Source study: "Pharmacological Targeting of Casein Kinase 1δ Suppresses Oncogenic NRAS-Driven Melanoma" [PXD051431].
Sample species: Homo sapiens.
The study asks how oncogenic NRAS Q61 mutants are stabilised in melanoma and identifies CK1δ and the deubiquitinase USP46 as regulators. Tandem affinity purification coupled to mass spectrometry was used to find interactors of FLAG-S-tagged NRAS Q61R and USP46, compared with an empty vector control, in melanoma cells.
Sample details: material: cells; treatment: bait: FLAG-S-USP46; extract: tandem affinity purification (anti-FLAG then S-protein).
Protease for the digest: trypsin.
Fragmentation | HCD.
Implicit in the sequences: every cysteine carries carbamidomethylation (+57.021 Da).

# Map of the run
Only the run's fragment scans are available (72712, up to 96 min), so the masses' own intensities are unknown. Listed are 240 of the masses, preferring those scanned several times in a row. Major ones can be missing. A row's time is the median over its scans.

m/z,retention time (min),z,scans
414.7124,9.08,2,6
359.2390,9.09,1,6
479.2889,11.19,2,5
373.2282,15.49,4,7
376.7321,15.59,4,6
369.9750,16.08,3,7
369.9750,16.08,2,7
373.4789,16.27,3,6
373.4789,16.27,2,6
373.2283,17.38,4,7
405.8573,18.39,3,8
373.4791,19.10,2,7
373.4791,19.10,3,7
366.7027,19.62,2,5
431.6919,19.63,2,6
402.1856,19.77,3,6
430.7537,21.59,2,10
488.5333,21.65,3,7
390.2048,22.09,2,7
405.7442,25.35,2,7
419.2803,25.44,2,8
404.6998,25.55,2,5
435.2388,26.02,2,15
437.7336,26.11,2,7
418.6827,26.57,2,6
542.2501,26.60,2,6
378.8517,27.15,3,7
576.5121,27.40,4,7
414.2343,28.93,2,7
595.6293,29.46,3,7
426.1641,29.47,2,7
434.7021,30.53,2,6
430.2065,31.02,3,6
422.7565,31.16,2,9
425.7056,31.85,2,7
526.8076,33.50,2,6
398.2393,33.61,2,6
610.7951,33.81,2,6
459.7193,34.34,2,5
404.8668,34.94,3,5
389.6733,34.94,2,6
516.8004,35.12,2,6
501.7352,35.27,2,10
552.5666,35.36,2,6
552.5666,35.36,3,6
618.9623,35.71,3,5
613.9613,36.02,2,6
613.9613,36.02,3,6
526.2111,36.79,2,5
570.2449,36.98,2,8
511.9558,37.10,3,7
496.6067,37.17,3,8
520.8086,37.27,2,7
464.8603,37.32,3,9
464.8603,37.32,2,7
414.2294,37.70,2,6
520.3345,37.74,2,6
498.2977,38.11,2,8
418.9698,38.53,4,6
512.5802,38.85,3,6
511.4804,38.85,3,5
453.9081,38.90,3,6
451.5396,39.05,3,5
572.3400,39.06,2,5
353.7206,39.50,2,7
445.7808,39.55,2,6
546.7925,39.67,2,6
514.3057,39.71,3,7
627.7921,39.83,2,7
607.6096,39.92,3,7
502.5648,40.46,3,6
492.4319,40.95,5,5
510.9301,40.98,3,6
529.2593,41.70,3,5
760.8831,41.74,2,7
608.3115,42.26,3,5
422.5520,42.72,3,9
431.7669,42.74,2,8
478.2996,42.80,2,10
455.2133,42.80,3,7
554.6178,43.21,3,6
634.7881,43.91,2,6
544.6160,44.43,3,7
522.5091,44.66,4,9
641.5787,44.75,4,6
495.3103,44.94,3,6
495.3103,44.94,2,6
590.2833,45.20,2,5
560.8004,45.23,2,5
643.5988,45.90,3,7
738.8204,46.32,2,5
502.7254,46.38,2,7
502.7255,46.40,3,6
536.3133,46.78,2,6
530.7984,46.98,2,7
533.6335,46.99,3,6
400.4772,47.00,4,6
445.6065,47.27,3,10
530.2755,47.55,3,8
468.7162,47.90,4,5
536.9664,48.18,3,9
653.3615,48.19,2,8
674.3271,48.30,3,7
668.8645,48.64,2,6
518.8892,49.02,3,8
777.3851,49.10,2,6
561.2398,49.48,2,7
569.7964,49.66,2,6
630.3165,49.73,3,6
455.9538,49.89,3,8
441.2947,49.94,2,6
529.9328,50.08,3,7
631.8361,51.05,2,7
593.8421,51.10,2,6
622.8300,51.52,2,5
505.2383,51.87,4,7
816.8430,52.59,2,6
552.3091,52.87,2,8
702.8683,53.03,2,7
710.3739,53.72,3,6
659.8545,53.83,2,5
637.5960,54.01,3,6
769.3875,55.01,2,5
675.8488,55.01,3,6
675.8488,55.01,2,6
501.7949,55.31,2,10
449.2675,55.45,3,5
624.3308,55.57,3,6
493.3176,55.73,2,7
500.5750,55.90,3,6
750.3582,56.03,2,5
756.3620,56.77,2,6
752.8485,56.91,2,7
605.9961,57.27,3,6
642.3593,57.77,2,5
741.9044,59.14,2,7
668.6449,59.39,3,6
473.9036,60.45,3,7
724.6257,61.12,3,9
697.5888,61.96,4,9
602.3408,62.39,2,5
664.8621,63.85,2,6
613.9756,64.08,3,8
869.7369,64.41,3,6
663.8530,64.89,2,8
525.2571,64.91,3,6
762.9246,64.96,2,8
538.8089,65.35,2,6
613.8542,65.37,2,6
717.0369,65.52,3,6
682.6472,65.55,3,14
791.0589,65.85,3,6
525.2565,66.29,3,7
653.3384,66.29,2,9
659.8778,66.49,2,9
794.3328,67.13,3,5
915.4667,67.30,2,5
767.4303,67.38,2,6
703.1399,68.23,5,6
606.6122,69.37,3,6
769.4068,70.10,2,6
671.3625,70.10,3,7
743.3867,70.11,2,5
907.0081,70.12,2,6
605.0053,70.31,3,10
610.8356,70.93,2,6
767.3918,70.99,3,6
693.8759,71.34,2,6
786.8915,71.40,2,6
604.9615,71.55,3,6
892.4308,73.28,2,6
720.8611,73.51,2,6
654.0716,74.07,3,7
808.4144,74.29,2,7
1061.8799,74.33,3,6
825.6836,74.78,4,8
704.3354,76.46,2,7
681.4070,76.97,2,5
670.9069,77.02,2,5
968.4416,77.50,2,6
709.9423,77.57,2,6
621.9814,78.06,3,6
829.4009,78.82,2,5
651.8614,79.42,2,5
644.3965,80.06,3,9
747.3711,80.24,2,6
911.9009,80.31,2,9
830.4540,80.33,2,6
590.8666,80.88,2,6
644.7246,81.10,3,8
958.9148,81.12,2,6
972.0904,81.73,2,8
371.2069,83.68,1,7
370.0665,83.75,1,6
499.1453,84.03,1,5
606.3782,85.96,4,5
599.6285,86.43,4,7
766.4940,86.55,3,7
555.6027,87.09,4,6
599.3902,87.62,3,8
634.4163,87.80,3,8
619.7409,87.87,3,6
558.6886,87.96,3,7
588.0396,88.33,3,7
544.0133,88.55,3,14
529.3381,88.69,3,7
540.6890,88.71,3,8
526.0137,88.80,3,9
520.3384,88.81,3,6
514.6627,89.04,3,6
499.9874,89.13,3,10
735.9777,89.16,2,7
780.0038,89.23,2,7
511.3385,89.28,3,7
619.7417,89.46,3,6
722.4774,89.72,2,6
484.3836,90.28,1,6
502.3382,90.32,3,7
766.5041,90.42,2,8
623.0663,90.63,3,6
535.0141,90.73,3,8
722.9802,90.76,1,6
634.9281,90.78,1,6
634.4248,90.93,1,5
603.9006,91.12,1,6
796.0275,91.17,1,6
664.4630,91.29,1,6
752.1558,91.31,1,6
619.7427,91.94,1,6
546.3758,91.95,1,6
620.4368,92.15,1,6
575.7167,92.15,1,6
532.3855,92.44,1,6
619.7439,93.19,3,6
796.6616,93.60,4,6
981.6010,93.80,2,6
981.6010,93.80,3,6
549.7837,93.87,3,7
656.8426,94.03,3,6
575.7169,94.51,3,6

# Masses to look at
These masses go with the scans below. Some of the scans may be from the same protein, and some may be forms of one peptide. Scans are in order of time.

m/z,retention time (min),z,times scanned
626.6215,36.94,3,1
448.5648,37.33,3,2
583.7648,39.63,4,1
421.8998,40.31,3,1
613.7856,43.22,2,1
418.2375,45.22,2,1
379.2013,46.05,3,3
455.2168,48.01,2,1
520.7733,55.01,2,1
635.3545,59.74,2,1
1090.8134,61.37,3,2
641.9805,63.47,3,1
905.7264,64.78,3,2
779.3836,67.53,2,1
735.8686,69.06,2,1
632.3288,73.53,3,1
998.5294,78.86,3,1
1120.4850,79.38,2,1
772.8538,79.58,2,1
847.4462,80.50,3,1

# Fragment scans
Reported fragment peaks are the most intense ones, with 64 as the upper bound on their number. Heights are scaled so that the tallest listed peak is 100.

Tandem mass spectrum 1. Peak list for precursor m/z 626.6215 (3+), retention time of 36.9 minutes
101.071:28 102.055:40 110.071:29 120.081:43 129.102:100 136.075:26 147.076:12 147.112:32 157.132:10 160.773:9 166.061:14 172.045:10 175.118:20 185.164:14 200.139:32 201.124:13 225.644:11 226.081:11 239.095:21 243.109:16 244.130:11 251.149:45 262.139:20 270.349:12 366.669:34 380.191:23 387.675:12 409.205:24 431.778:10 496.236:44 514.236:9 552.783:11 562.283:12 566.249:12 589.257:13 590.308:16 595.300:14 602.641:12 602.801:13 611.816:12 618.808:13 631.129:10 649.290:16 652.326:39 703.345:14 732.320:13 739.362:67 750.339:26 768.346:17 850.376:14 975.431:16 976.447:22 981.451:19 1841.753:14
Annotated peaks: {"y1": 147.112, "y2": 262.139, "y3": 409.205, "y4": 496.236, "y5": 595.300, "y6": 652.326, "y7": 739.362, "y9": 981.451, "b2": 251.149, "b3": 380.191, "b5": 566.249, "b7": 768.346, "y1-H2O": 129.102, "y2-H2O": 244.130, "y8-NH3": 850.376, "b6-H2O": 649.290, "b7-H2O": 750.339, "int. NQ": 243.109, "imm Q": 101.071, "imm E": 102.055, "imm H": 110.071, "imm F": 120.081}
ID: IHEADTTENQSGVSFDK (prob. 99%)

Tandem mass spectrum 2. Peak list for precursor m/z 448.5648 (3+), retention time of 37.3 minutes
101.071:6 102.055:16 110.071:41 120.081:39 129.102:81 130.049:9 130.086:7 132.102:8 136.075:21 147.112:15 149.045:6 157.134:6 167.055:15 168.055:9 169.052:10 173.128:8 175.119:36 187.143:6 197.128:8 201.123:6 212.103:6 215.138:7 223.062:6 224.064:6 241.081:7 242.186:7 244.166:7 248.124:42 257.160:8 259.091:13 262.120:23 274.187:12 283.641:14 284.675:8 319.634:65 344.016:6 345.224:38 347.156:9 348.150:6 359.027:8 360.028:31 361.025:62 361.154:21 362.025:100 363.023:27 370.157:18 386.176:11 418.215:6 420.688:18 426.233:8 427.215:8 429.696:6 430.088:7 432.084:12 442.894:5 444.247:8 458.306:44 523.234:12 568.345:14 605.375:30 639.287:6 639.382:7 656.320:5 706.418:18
Annotated peaks: {"y1": 175.119, "y2": 274.187, "y3": 345.224, "y4": 458.306, "y5": 605.375, "y6": 706.418, "b3": 386.176, "b4": 523.234, "b4(2+)": 262.120, "b5(2+)": 319.634, "b6(2+)": 370.157, "y2-NH3": 257.160, "b6-H2O(2+)": 361.154, "imm H": 110.071, "imm F": 120.081}
ID: NRDHDTFLAVR (prob. 99%)

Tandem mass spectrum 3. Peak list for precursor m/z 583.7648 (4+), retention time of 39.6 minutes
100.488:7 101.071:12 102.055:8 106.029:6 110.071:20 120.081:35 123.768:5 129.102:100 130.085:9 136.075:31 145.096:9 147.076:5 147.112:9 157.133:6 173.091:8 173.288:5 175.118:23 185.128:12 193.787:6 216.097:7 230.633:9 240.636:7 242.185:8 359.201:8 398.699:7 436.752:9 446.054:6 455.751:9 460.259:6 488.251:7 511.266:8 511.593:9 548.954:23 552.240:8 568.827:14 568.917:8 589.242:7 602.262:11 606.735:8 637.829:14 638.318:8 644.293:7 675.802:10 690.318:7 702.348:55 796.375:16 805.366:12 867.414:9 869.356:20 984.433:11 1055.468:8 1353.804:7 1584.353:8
Annotated peaks: {"y1": 175.118, "y4": 552.240, "y7": 869.356, "b3(2+)": 173.091, "b5": 589.242, "b10(2+)": 602.262, "b11(2+)": 675.802, "y3-CH4SO": 359.201, "y7-CH4SO": 805.366, "imm E": 102.055, "imm H": 110.071, "imm F": 120.081, "imm Y": 136.075}
ID: KSEEDGKEYHFISTEEM[+15.9949]TR (prob. 90%)

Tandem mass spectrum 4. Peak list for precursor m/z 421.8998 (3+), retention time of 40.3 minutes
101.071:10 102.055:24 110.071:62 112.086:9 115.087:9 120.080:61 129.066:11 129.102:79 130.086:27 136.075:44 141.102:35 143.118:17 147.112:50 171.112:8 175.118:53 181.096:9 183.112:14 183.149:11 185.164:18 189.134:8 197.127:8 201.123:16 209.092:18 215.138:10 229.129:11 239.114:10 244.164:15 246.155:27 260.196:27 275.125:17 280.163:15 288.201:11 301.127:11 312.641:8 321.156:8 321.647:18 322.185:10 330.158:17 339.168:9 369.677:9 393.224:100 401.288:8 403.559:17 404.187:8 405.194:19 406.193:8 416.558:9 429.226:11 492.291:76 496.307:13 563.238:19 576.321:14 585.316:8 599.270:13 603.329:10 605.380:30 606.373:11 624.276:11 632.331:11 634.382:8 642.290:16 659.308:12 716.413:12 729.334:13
Annotated peaks: {"y1": 175.118, "y2": 246.155, "y3": 393.224, "y4": 492.291, "y5": 605.380, "b3": 429.226, "b5": 659.308, "b5(2+)": 330.158, "y2-NH3": 229.129, "y6-H2O": 716.413, "b5-NH3": 642.290, "b5-H2O(2+)": 321.156, "b5-NH3(2+)": 321.647, "int. HT": 239.114, "int. YH": 301.127, "imm E": 102.055, "imm H": 110.071, "imm R-NH3": 112.086, "imm F": 120.080, "imm Y": 136.075}
ID: KYHTEIVFAR (prob. 99%)

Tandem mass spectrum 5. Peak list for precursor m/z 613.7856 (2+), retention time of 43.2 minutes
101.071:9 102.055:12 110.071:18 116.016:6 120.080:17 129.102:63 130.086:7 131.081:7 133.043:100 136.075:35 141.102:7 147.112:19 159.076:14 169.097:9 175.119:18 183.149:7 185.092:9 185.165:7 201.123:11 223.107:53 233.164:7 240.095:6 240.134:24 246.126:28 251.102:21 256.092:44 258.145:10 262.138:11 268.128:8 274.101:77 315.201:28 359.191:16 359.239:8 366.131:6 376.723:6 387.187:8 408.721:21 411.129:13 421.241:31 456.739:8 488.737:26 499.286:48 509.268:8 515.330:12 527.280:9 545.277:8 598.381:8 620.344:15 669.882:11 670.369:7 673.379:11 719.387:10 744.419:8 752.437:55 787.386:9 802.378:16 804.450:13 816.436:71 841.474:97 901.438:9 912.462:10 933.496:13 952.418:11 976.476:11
Annotated peaks: {"y1": 175.119, "y3": 359.239, "y5": 515.330, "y7": 719.387, "y8": 816.436, "y8(2+)": 408.721, "y9": 976.476, "y9(2+)": 488.737, "b2": 251.102, "b3": 411.129, "y8-CH4SO": 752.437, "y8-CH4SO(2+)": 376.723, "y9-CH4SO(2+)": 456.739, "a2": 223.107, "imm C(cam)": 133.043, "imm Y": 136.075}
ID: SYCPGM[+15.9949]GVALR (prob. 99%)

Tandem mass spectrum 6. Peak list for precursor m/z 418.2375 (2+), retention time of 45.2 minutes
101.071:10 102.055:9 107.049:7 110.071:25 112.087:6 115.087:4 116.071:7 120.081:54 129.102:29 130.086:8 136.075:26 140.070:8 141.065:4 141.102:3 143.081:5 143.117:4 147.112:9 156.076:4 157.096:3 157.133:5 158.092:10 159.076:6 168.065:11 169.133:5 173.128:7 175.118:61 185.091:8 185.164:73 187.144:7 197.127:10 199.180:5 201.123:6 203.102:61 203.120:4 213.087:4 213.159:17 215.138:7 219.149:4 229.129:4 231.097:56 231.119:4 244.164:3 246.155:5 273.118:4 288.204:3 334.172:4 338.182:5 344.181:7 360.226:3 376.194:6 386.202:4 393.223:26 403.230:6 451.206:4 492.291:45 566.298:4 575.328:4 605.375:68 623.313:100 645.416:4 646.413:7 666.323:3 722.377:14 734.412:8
Against scan 4, this peptide measures about 428.22 Da lighter. The peaks in common include scan 4's y1, y2, y3, y4 and y5. Moved by the same mass: scan 4's b5 to 231.097 (b2 here).
Annotated peaks: {"y1": 175.118, "y2": 246.155, "y3": 393.223, "y4": 492.291, "y5": 605.375, "y6": 734.412, "b2": 231.097, "b3": 344.181, "y1-NH3": 158.092, "y2-NH3": 229.129, "y3-NH3": 376.194, "b2-H2O": 213.087, "a2": 203.102, "int. IV-CO": 185.164, "int. IV": 213.159, "int. IVF": 360.226, "imm E": 102.055, "imm R-NH3": 112.087, "imm F": 120.081}
ID: TEIVFAR (prob. 99%)

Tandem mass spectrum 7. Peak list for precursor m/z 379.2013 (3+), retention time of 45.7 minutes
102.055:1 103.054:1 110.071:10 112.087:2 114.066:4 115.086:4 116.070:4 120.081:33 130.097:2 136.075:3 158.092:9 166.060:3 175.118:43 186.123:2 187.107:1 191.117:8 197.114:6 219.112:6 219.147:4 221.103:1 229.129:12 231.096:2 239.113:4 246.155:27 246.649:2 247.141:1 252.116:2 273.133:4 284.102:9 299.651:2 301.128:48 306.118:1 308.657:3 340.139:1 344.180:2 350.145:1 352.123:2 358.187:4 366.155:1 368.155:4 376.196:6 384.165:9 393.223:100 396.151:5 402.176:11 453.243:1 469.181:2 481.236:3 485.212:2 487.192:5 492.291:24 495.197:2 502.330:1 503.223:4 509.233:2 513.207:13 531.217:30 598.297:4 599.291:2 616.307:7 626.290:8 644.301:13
Compared with scan 4, this peptide measures about 128.10 Da lighter. The peaks in common include that scan's y1, y2, y3 and y4. Moved by the same mass: scan 4's b3 to 301.128 (b2 here), b5 to 531.217 (b4 here).
Annotated peaks: {"y1": 175.118, "y2": 246.155, "y3": 393.223, "y3(2+)": 197.114, "y4": 492.291, "y4(2+)": 246.649, "b2": 301.128, "b3": 402.176, "b4": 531.217, "b5": 644.301, "b8(2+)": 481.236, "y1-NH3": 158.092, "y2-NH3": 229.129, "y3-NH3": 376.196, "b3-H2O": 384.165, "b4-H2O": 513.207, "b5-H2O": 626.290, "a2": 273.133, "a4": 503.223, "a5": 616.307, "int. FA-CO": 191.117, "int. FA": 219.112, "int. VF-CO": 219.147, "int. HT-H2O": 221.103, "int. TE": 231.096, "int. HT": 239.113, "int. VF": 247.141, "int. TEI": 344.180, "int. HTE-H2O": 350.145, "int. HTE": 368.155, "imm E": 102.055, "imm H": 110.071, "imm R-NH3": 112.087, "imm F": 120.081, "imm Y": 136.075}
ID: YHTEIVFAR (prob. 99%)

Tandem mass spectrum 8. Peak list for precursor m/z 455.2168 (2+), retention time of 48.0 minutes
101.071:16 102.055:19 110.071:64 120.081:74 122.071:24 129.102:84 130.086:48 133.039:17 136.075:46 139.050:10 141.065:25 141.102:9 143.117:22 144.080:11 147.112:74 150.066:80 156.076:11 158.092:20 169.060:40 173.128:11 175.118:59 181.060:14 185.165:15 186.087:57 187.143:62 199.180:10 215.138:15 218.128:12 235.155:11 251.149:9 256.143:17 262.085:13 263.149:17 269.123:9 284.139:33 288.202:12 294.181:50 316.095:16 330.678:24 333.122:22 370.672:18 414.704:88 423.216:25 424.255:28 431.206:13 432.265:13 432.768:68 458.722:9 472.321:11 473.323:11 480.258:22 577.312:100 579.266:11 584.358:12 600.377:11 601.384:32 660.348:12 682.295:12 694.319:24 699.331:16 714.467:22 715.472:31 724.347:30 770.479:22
Annotated peaks: {"y1": 147.112, "y2": 294.181, "y3": 480.258, "y4": 577.312, "y5": 724.347, "b2": 186.087, "b3": 333.122, "y1-H2O": 129.102, "y1-NH3": 130.086, "y5-CH4SO": 660.348, "b2-NH3": 169.060, "b3-CH4SO": 269.123, "b3-NH3": 316.095, "a2": 158.092, "precursor-CH4SO(2+)": 423.216, "int. PWF": 431.206, "imm F": 120.081}
ID: ANM[+15.9949]PWFK (prob. 99%)

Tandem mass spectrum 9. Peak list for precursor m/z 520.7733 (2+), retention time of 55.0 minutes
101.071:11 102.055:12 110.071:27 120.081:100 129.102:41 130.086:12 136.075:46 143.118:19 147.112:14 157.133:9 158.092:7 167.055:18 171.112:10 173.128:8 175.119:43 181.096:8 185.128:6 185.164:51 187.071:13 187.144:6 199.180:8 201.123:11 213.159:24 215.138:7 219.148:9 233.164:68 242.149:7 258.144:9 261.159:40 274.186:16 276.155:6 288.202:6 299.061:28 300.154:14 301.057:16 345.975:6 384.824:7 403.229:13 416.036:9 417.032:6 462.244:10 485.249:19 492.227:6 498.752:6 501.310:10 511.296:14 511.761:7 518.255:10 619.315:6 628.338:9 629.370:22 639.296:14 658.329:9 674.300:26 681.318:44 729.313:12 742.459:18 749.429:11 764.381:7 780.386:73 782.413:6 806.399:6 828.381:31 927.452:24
Annotated peaks: {"y1": 175.119, "y2": 274.186, "y3": 403.229, "y4": 518.255, "y5": 681.318, "y6": 780.386, "y7": 927.452, "b2": 261.159, "y1-NH3": 158.092, "a2": 233.164, "imm E": 102.055, "imm F": 120.081, "imm Y": 136.075}
ID: IFVYDEVR (prob. 99%)

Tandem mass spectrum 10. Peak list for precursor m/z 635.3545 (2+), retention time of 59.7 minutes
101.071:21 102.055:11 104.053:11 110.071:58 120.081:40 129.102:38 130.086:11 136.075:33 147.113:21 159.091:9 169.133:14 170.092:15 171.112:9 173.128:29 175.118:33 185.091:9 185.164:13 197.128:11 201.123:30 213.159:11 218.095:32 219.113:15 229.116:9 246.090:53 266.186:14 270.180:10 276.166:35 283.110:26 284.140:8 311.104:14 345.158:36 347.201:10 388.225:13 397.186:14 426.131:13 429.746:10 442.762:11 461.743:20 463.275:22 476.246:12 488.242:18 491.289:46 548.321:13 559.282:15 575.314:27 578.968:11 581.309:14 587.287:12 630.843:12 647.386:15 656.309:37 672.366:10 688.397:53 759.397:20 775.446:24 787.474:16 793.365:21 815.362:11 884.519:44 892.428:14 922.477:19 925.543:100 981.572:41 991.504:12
Annotated peaks: none
ID: no reliable match

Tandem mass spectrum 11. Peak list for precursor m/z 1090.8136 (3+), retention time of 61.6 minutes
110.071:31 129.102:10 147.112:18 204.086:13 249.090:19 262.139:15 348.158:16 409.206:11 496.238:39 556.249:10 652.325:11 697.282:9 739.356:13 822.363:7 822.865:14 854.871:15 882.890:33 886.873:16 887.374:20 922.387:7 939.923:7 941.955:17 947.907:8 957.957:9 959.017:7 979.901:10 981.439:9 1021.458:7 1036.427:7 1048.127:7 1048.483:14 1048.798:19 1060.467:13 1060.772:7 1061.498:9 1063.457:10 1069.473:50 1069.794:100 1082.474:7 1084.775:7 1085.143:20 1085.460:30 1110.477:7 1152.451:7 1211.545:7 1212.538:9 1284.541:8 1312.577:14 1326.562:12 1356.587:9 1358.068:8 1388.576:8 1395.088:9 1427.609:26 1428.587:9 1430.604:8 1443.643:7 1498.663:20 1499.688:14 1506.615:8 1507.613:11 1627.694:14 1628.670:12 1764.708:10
Compared with scan 1, the neutral mass is about 1392.58 Da heavier. The peaks in common include that scan's y1, y2, y3, y4, y6, y7 and y9.
Annotated peaks: {"y1": 147.112, "y2": 262.139, "y3": 409.206, "y4": 496.238, "y6": 652.325, "y7": 739.356, "y9": 981.439, "y10": 1110.477, "y11": 1211.545, "y12": 1312.577, "y13": 1427.609, "y14": 1498.663, "y15": 1627.694, "y16(2+)": 882.890, "y19(2+)": 1060.467, "y22(2+)": 1284.541, "y23(2+)": 1358.068, "b2": 249.090, "b3": 348.158, "b5": 556.249, "b8": 1036.427, "b11(2+)": 697.282, "b12": 1506.615, "b13(2+)": 822.363, "b14(2+)": 886.873, "b15(2+)": 922.387, "b16(2+)": 979.901, "y1-H2O": 129.102, "precursor-CH4SO(3+)": 1069.473, "precursor-NH3(3+)": 1085.143, "imm H": 110.071, "b13(2+)+i": 822.865, "b14(2+)+i": 887.374, "y11+i": 1212.538, "b12+i": 1507.613}
ID: M[+15.9949]TVAHM[+15.9949]WFDNQIHEADTTENQSGVSFDK (prob. 99%)

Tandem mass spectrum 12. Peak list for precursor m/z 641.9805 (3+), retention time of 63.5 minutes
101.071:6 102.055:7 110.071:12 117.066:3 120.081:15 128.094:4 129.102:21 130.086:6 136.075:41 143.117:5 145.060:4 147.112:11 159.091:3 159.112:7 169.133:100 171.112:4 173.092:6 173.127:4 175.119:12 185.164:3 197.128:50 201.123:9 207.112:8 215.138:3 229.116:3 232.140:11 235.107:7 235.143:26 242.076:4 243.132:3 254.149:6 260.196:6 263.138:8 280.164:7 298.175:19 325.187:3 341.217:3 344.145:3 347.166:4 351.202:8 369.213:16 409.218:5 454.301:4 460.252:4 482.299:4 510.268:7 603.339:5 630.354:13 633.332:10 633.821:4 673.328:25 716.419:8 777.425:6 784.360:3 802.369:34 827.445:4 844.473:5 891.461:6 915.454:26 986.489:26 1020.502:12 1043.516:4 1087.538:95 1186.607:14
Annotated peaks: {"y1": 147.112, "y2": 260.196, "y5": 603.339, "y6": 716.419, "y7": 844.473, "b2": 145.060, "y1-H2O": 129.102, "y1-NH3": 130.086, "y7-NH3": 827.445, "y9-NH3": 1043.516, "b3-H2O": 242.076, "a2": 117.066, "imm Q": 101.071, "imm E": 102.055}
ID: GSDLKDM[+15.9949]TSEQLDDILK (prob. 90%)

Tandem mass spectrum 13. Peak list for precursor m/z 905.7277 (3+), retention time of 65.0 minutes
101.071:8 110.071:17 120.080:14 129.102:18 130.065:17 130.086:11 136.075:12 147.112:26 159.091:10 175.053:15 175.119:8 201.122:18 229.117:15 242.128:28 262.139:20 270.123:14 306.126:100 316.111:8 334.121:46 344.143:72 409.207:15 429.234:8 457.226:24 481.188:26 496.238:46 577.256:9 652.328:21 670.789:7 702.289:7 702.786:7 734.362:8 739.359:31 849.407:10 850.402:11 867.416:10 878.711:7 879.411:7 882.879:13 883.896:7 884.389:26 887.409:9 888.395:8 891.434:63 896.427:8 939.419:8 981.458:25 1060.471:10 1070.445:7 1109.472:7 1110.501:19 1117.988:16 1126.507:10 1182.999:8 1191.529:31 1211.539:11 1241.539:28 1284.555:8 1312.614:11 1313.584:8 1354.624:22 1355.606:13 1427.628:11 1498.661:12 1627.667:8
Against scan 11, the neutral mass is about 555.26 Da lighter. The peaks in common include that scan's y9, y10, y11, y13, y14, y16(2+), y19(2+) and y22(2+). Moved by the same mass, divided by the ion's charge: that scan's b16(2+) to 702.289 (b11(2+) here).
Annotated peaks: {"y1": 147.112, "y2": 262.139, "y3": 409.207, "y4": 496.238, "y6": 652.328, "y7": 739.359, "y8": 867.416, "y9": 981.458, "y10": 1110.501, "y11": 1211.539, "y13": 1427.628, "y14": 1498.661, "y16(2+)": 882.879, "y17(2+)": 939.419, "y19(2+)": 1060.471, "y20(2+)": 1117.988, "y21(2+)": 1191.529, "y22(2+)": 1284.555, "b2": 334.121, "b3": 481.188, "b11(2+)": 702.289, "y1-H2O": 129.102, "y1-NH3": 130.086, "y8-H2O": 849.407, "y20-NH3(2+)": 1109.472, "y21-NH3(2+)": 1182.999, "b2-CH4SO": 270.123, "b2-H2O": 316.111, "b8-H2O": 1070.445, "a2": 306.126, "precursor-CH4SO(3+)": 884.389, "imm Q": 101.071, "imm H": 110.071, "imm F": 120.080, "imm W": 159.091, "b11(2+)+i": 702.786}
ID: M[+15.9949]WFDNQIHEADTTENQSGVSFDK (prob. 99%)

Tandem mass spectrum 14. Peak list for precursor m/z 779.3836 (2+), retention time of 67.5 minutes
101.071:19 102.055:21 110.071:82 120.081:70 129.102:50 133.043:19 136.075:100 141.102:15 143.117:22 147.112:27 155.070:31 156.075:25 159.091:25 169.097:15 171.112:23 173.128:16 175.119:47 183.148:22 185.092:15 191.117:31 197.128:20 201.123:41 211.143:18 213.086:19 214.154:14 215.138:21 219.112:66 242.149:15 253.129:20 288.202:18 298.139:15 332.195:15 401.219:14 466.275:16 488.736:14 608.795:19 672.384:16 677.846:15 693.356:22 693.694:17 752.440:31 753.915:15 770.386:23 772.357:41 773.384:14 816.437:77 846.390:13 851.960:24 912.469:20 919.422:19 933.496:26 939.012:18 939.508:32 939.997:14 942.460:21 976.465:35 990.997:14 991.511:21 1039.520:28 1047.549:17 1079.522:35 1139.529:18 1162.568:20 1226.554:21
Relative to scan 5, the neutral mass is about 331.20 Da heavier. Shared peaks include scan 5's y1, y8, y9 and y9(2+).
Annotated peaks: {"y1": 175.119, "y2": 288.202, "y8": 816.437, "y9": 976.465, "y9(2+)": 488.736, "y10": 1139.529, "y11": 1226.554, "b2": 219.112, "b3": 332.195, "y8-CH4SO": 752.440, "y9-CH4SO": 912.469, "y11-CH4SO": 1162.568, "b4-H2O": 401.219, "a2": 191.117, "imm F": 120.081, "imm C(cam)": 133.043, "imm Y": 136.075}
ID: AFLSYCPGM[+15.9949]GVALR (prob. 98%)

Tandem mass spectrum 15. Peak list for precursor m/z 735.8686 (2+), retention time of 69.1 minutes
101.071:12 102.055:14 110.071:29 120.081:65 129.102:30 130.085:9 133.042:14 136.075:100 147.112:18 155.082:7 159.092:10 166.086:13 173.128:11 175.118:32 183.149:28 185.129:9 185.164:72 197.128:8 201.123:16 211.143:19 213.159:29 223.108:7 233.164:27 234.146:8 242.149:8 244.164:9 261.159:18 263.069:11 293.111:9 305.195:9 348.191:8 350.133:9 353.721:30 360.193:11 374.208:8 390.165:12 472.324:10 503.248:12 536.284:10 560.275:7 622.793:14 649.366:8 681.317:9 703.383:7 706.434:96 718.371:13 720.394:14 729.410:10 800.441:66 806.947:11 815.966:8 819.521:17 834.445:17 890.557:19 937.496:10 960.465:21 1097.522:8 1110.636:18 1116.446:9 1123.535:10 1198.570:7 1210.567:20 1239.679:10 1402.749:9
Annotated peaks: {"y1": 175.118, "y7": 703.383, "y8": 800.441, "y9": 960.465, "y10": 1123.535, "y11": 1210.567, "b2": 261.159, "b3": 348.191, "a2": 233.164, "imm F": 120.081, "imm C(cam)": 133.042, "imm Y": 136.075}
ID: FLSYCPGMGVALR (prob. 99%)

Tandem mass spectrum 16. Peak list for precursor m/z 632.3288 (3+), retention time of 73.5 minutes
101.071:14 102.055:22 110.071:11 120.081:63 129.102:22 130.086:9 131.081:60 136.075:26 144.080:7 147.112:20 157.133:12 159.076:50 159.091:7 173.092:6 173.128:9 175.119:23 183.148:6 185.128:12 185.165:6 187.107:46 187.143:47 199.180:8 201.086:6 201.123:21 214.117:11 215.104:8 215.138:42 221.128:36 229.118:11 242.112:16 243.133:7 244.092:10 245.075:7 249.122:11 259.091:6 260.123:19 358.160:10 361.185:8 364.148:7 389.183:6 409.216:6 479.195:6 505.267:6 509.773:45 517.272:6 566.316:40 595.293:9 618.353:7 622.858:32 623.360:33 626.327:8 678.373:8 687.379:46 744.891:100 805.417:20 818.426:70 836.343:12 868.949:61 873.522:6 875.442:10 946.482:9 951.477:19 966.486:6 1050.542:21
Annotated peaks: {"y1": 175.119, "y3": 409.216, "y7": 805.417, "y9(2+)": 509.773, "y10(2+)": 566.316, "y11(2+)": 622.858, "y12(2+)": 687.379, "y13(2+)": 744.891, "y14(2+)": 818.426, "y15(2+)": 868.949, "b2": 159.076, "b3": 260.123, "y12-H2O(2+)": 678.373, "b3-H2O": 242.112, "b4-H2O": 389.183, "a2": 131.081, "precursor-H2O(3+)": 626.327, "int. AT": 173.092, "int. EL-CO": 215.138, "int. TF-CO": 221.128, "int. EL": 243.133, "int. DE": 245.075, "int. TF": 249.122, "int. DEL": 358.160, "int. TFD": 364.148, "imm E": 102.055, "imm F": 120.081, "y11(2+)+i": 623.360}
ID: SATFDELIGRPIGEFSR (prob. 99%)

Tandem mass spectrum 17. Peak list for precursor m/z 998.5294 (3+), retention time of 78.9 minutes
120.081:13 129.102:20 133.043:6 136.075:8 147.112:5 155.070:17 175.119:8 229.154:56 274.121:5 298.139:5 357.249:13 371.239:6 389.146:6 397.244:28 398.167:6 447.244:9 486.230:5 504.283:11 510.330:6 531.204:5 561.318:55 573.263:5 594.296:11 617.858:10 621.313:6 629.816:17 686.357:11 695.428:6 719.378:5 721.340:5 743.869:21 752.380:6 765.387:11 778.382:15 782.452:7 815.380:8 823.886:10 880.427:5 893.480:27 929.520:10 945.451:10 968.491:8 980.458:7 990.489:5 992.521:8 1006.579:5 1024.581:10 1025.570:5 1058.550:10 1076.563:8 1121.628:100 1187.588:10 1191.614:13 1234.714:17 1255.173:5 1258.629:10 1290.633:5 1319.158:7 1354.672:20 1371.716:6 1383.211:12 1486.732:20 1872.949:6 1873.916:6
Annotated peaks: {"y2": 229.154, "y3": 357.249, "y9": 1024.581, "y10": 1121.628, "y10(2+)": 561.318, "y11": 1234.714, "y11(2+)": 617.858, "b5": 486.230, "b6": 573.263, "b10": 945.451, "b11": 1058.550, "b12": 1187.588, "b12(2+)": 594.296, "b13": 1258.629, "b13(2+)": 629.816, "b14": 1371.716, "b14(2+)": 686.357, "b15": 1486.732, "b15(2+)": 743.869, "b16(2+)": 823.886, "b17(2+)": 880.427, "b18": 1872.949, "b25(2+)": 1319.158, "b26(2+)": 1383.211, "y9-H2O": 1006.579, "y9-NH3(2+)": 504.283, "b4-NH3": 398.167, "b14-NH3": 1354.672, "b16-NH3(2+)": 815.380, "precursor-H2O(3+)": 992.521, "int. CI": 274.121, "int. LDC": 389.146, "imm C(cam)": 133.043}
ID: KDGNASGTTLLEALDCILPPTRPTDKPL (prob. 99%)

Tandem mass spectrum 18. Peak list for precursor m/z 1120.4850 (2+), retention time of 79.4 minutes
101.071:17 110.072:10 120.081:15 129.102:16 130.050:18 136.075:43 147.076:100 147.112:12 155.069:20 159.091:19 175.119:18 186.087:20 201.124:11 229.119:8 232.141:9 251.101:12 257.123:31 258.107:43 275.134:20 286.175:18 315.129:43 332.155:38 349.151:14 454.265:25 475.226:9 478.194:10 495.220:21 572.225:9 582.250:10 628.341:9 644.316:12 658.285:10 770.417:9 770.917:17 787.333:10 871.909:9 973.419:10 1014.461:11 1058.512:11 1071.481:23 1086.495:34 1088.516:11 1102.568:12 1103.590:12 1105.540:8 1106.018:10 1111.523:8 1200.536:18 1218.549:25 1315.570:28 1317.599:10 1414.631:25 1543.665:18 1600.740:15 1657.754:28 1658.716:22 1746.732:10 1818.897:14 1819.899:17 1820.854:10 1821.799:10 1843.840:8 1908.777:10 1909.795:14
Annotated peaks: {"y1": 147.076, "y2": 275.134, "y3": 332.155, "y4": 495.220, "y5": 582.250, "b6": 787.333, "b7": 973.419, "b8": 1086.495, "b9": 1200.536, "b10": 1315.570, "b10(2+)": 658.285, "b11": 1414.631, "b12": 1543.665, "b13": 1658.716, "b15": 1908.777, "y1-NH3": 130.050, "y2-H2O": 257.123, "y2-NH3": 258.107, "y3-NH3": 315.129, "y4-NH3": 478.194, "int. GQ": 186.087, "int. VE-CO": 201.124, "int. VE": 229.119, "int. SY": 251.101, "int. YGQ": 349.151, "imm Q": 101.071, "imm Y": 136.075, "imm W": 159.091, "b15+i": 1909.795}
ID: VDWDDRWINDVEDSYGQQ (prob. 99%)

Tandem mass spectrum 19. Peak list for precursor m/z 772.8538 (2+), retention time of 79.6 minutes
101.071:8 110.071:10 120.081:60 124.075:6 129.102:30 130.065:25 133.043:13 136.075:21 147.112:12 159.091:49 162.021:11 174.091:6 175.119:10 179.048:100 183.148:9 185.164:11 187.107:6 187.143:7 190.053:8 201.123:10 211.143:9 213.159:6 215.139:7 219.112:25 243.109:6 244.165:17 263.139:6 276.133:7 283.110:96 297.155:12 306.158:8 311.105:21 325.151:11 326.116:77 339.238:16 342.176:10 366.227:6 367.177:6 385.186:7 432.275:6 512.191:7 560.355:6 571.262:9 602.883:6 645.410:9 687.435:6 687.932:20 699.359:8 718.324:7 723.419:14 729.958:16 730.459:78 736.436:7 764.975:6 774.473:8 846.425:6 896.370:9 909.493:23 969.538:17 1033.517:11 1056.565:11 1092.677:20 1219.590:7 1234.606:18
Annotated peaks: {"y1": 179.048, "y2": 326.116, "y3": 512.191, "y6": 896.370, "y9": 1234.606, "b2": 311.105, "b8": 1033.517, "b9": 1219.590, "a2": 283.110, "int. PL-CO": 183.148, "int. PL": 211.143, "int. PLK": 339.238, "int. PTW-H2O": 367.177, "int. PTW": 385.186, "int. PTWW": 571.262, "int. PLKPTW": 723.419, "imm F": 120.081, "imm C(cam)": 133.043, "imm Y": 136.075, "imm W": 159.091}
ID: M[+15.9949]YPLKPTWWFC (prob. 99%)

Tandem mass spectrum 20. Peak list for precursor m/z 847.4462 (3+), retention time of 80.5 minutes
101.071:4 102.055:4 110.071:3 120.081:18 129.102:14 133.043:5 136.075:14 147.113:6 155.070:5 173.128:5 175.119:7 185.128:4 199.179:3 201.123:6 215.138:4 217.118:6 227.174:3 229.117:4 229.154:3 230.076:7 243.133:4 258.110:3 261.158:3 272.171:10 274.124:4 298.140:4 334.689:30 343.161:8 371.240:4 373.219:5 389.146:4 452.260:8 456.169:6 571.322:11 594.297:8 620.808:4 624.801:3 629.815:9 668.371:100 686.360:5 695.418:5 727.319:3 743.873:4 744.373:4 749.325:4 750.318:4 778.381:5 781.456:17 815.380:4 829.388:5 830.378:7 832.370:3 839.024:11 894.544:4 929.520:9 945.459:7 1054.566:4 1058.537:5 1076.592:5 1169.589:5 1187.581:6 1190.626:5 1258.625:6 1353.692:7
Compared with scan 17, the neutral mass is about 453.25 Da lighter. Recurring here: that scan's b10, b11, b12, b12(2+), b13, b13(2+), b14(2+) and b15(2+). Shifted by that mass, divided by the ion's charge: that scan's y9 to 571.322 (y5 here), y10 to 668.371 (y6 here), y10(2+) to 334.689 (y6(2+) here), y11 to 781.456 (y7 here).
Annotated peaks: {"y2": 217.118, "y3": 373.219, "y5": 571.322, "y6": 668.371, "y6(2+)": 334.689, "y7": 781.456, "y8": 894.544, "y9": 1054.566, "y10": 1169.589, "b9": 832.370, "b10": 945.459, "b11": 1058.537, "b12": 1187.581, "b12(2+)": 594.297, "b13": 1258.625, "b13(2+)": 629.815, "b14(2+)": 686.360, "b15(2+)": 743.873, "y1-H2O": 102.055, "b13-H2O(2+)": 620.808, "b14-H2O": 1353.692, "b16-NH3(2+)": 815.380, "int. AL": 185.128, "int. LL-CO": 199.179, "int. LD-CO": 201.123, "int. TL": 215.138, "int. LL": 227.174, "int. LD": 229.117, "int. LE": 243.133, "int. LDC": 389.146, "int. PPTR": 452.260, "imm C(cam)": 133.043, "b15(2+)+i": 744.373}
ID: KDGNASGTTLLEALDCILPPTRPT (prob. 90%)

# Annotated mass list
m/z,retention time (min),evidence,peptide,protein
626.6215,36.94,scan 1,IHEADTTENQSGVSFDK,ATP1A1
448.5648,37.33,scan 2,NRDHDTFLAVR,LMAN2
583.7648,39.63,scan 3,KSEEDGKEYHFISTEEM[+15.9949]TR,MPP1
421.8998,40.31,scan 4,KYHTEIVFAR,ATP1A1
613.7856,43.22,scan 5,SYCPGM[+15.9949]GVALR,ATP1A1 (or a close relative)
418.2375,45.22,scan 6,TEIVFAR,ATP1A1 (or a close relative)
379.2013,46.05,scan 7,YHTEIVFAR,ATP1A1
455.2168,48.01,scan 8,ANM[+15.9949]PWFK,EEF1A1 (or a close relative)
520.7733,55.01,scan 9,IFVYDEVR,ATP1A1
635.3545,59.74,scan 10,unknown,-
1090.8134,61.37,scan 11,M[+15.9949]TVAHM[+15.9949]WFDNQIHEADTTENQSGVSFDK,ATP1A1
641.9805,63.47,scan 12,GSDLKDM[+15.9949]TSEQLDDILK,ATP1A1
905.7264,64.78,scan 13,M[+15.9949]WFDNQIHEADTTENQSGVSFDK,ATP1A1
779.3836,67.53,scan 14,AFLSYCPGM[+15.9949]GVALR,ATP1A1 (or a close relative)
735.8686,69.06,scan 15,FLSYCPGMGVALR,ATP1A1 (or a close relative)
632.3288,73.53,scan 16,SATFDELIGRPIGEFSR,SLC7A1
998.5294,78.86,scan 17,KDGNASGTTLLEALDCILPPTRPTDKPL,EEF1A1 (or a close relative)
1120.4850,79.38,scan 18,VDWDDRWINDVEDSYGQQ,ATP1A1
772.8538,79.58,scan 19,M[+15.9949]YPLKPTWWFC,ATP1A1
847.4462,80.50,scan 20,KDGNASGTTLLEALDCILPPTRPT,EEF1A1 (or a close relative)

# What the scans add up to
- Scans 1, 4, 5, 6, 7, 9, 11, 12, 13, 14, 15, 18 and 19: 13 peptides of Sodium/potassium-transporting ATPase subunit alpha-1 (ATP1A1, P05023). These scans cover residues 386-413, 667-692, 888-905, 966-990 and 998-1005 of its 1023 residues. 4 of the peptides could also come from a close relative.
- Scans 8, 17 and 20: 3 peptides of Elongation factor 1-alpha 1 (EEF1A1, P68104). These scans cover residues 206-212 and 219-246 of its 462 residues. Each could also come from a close relative.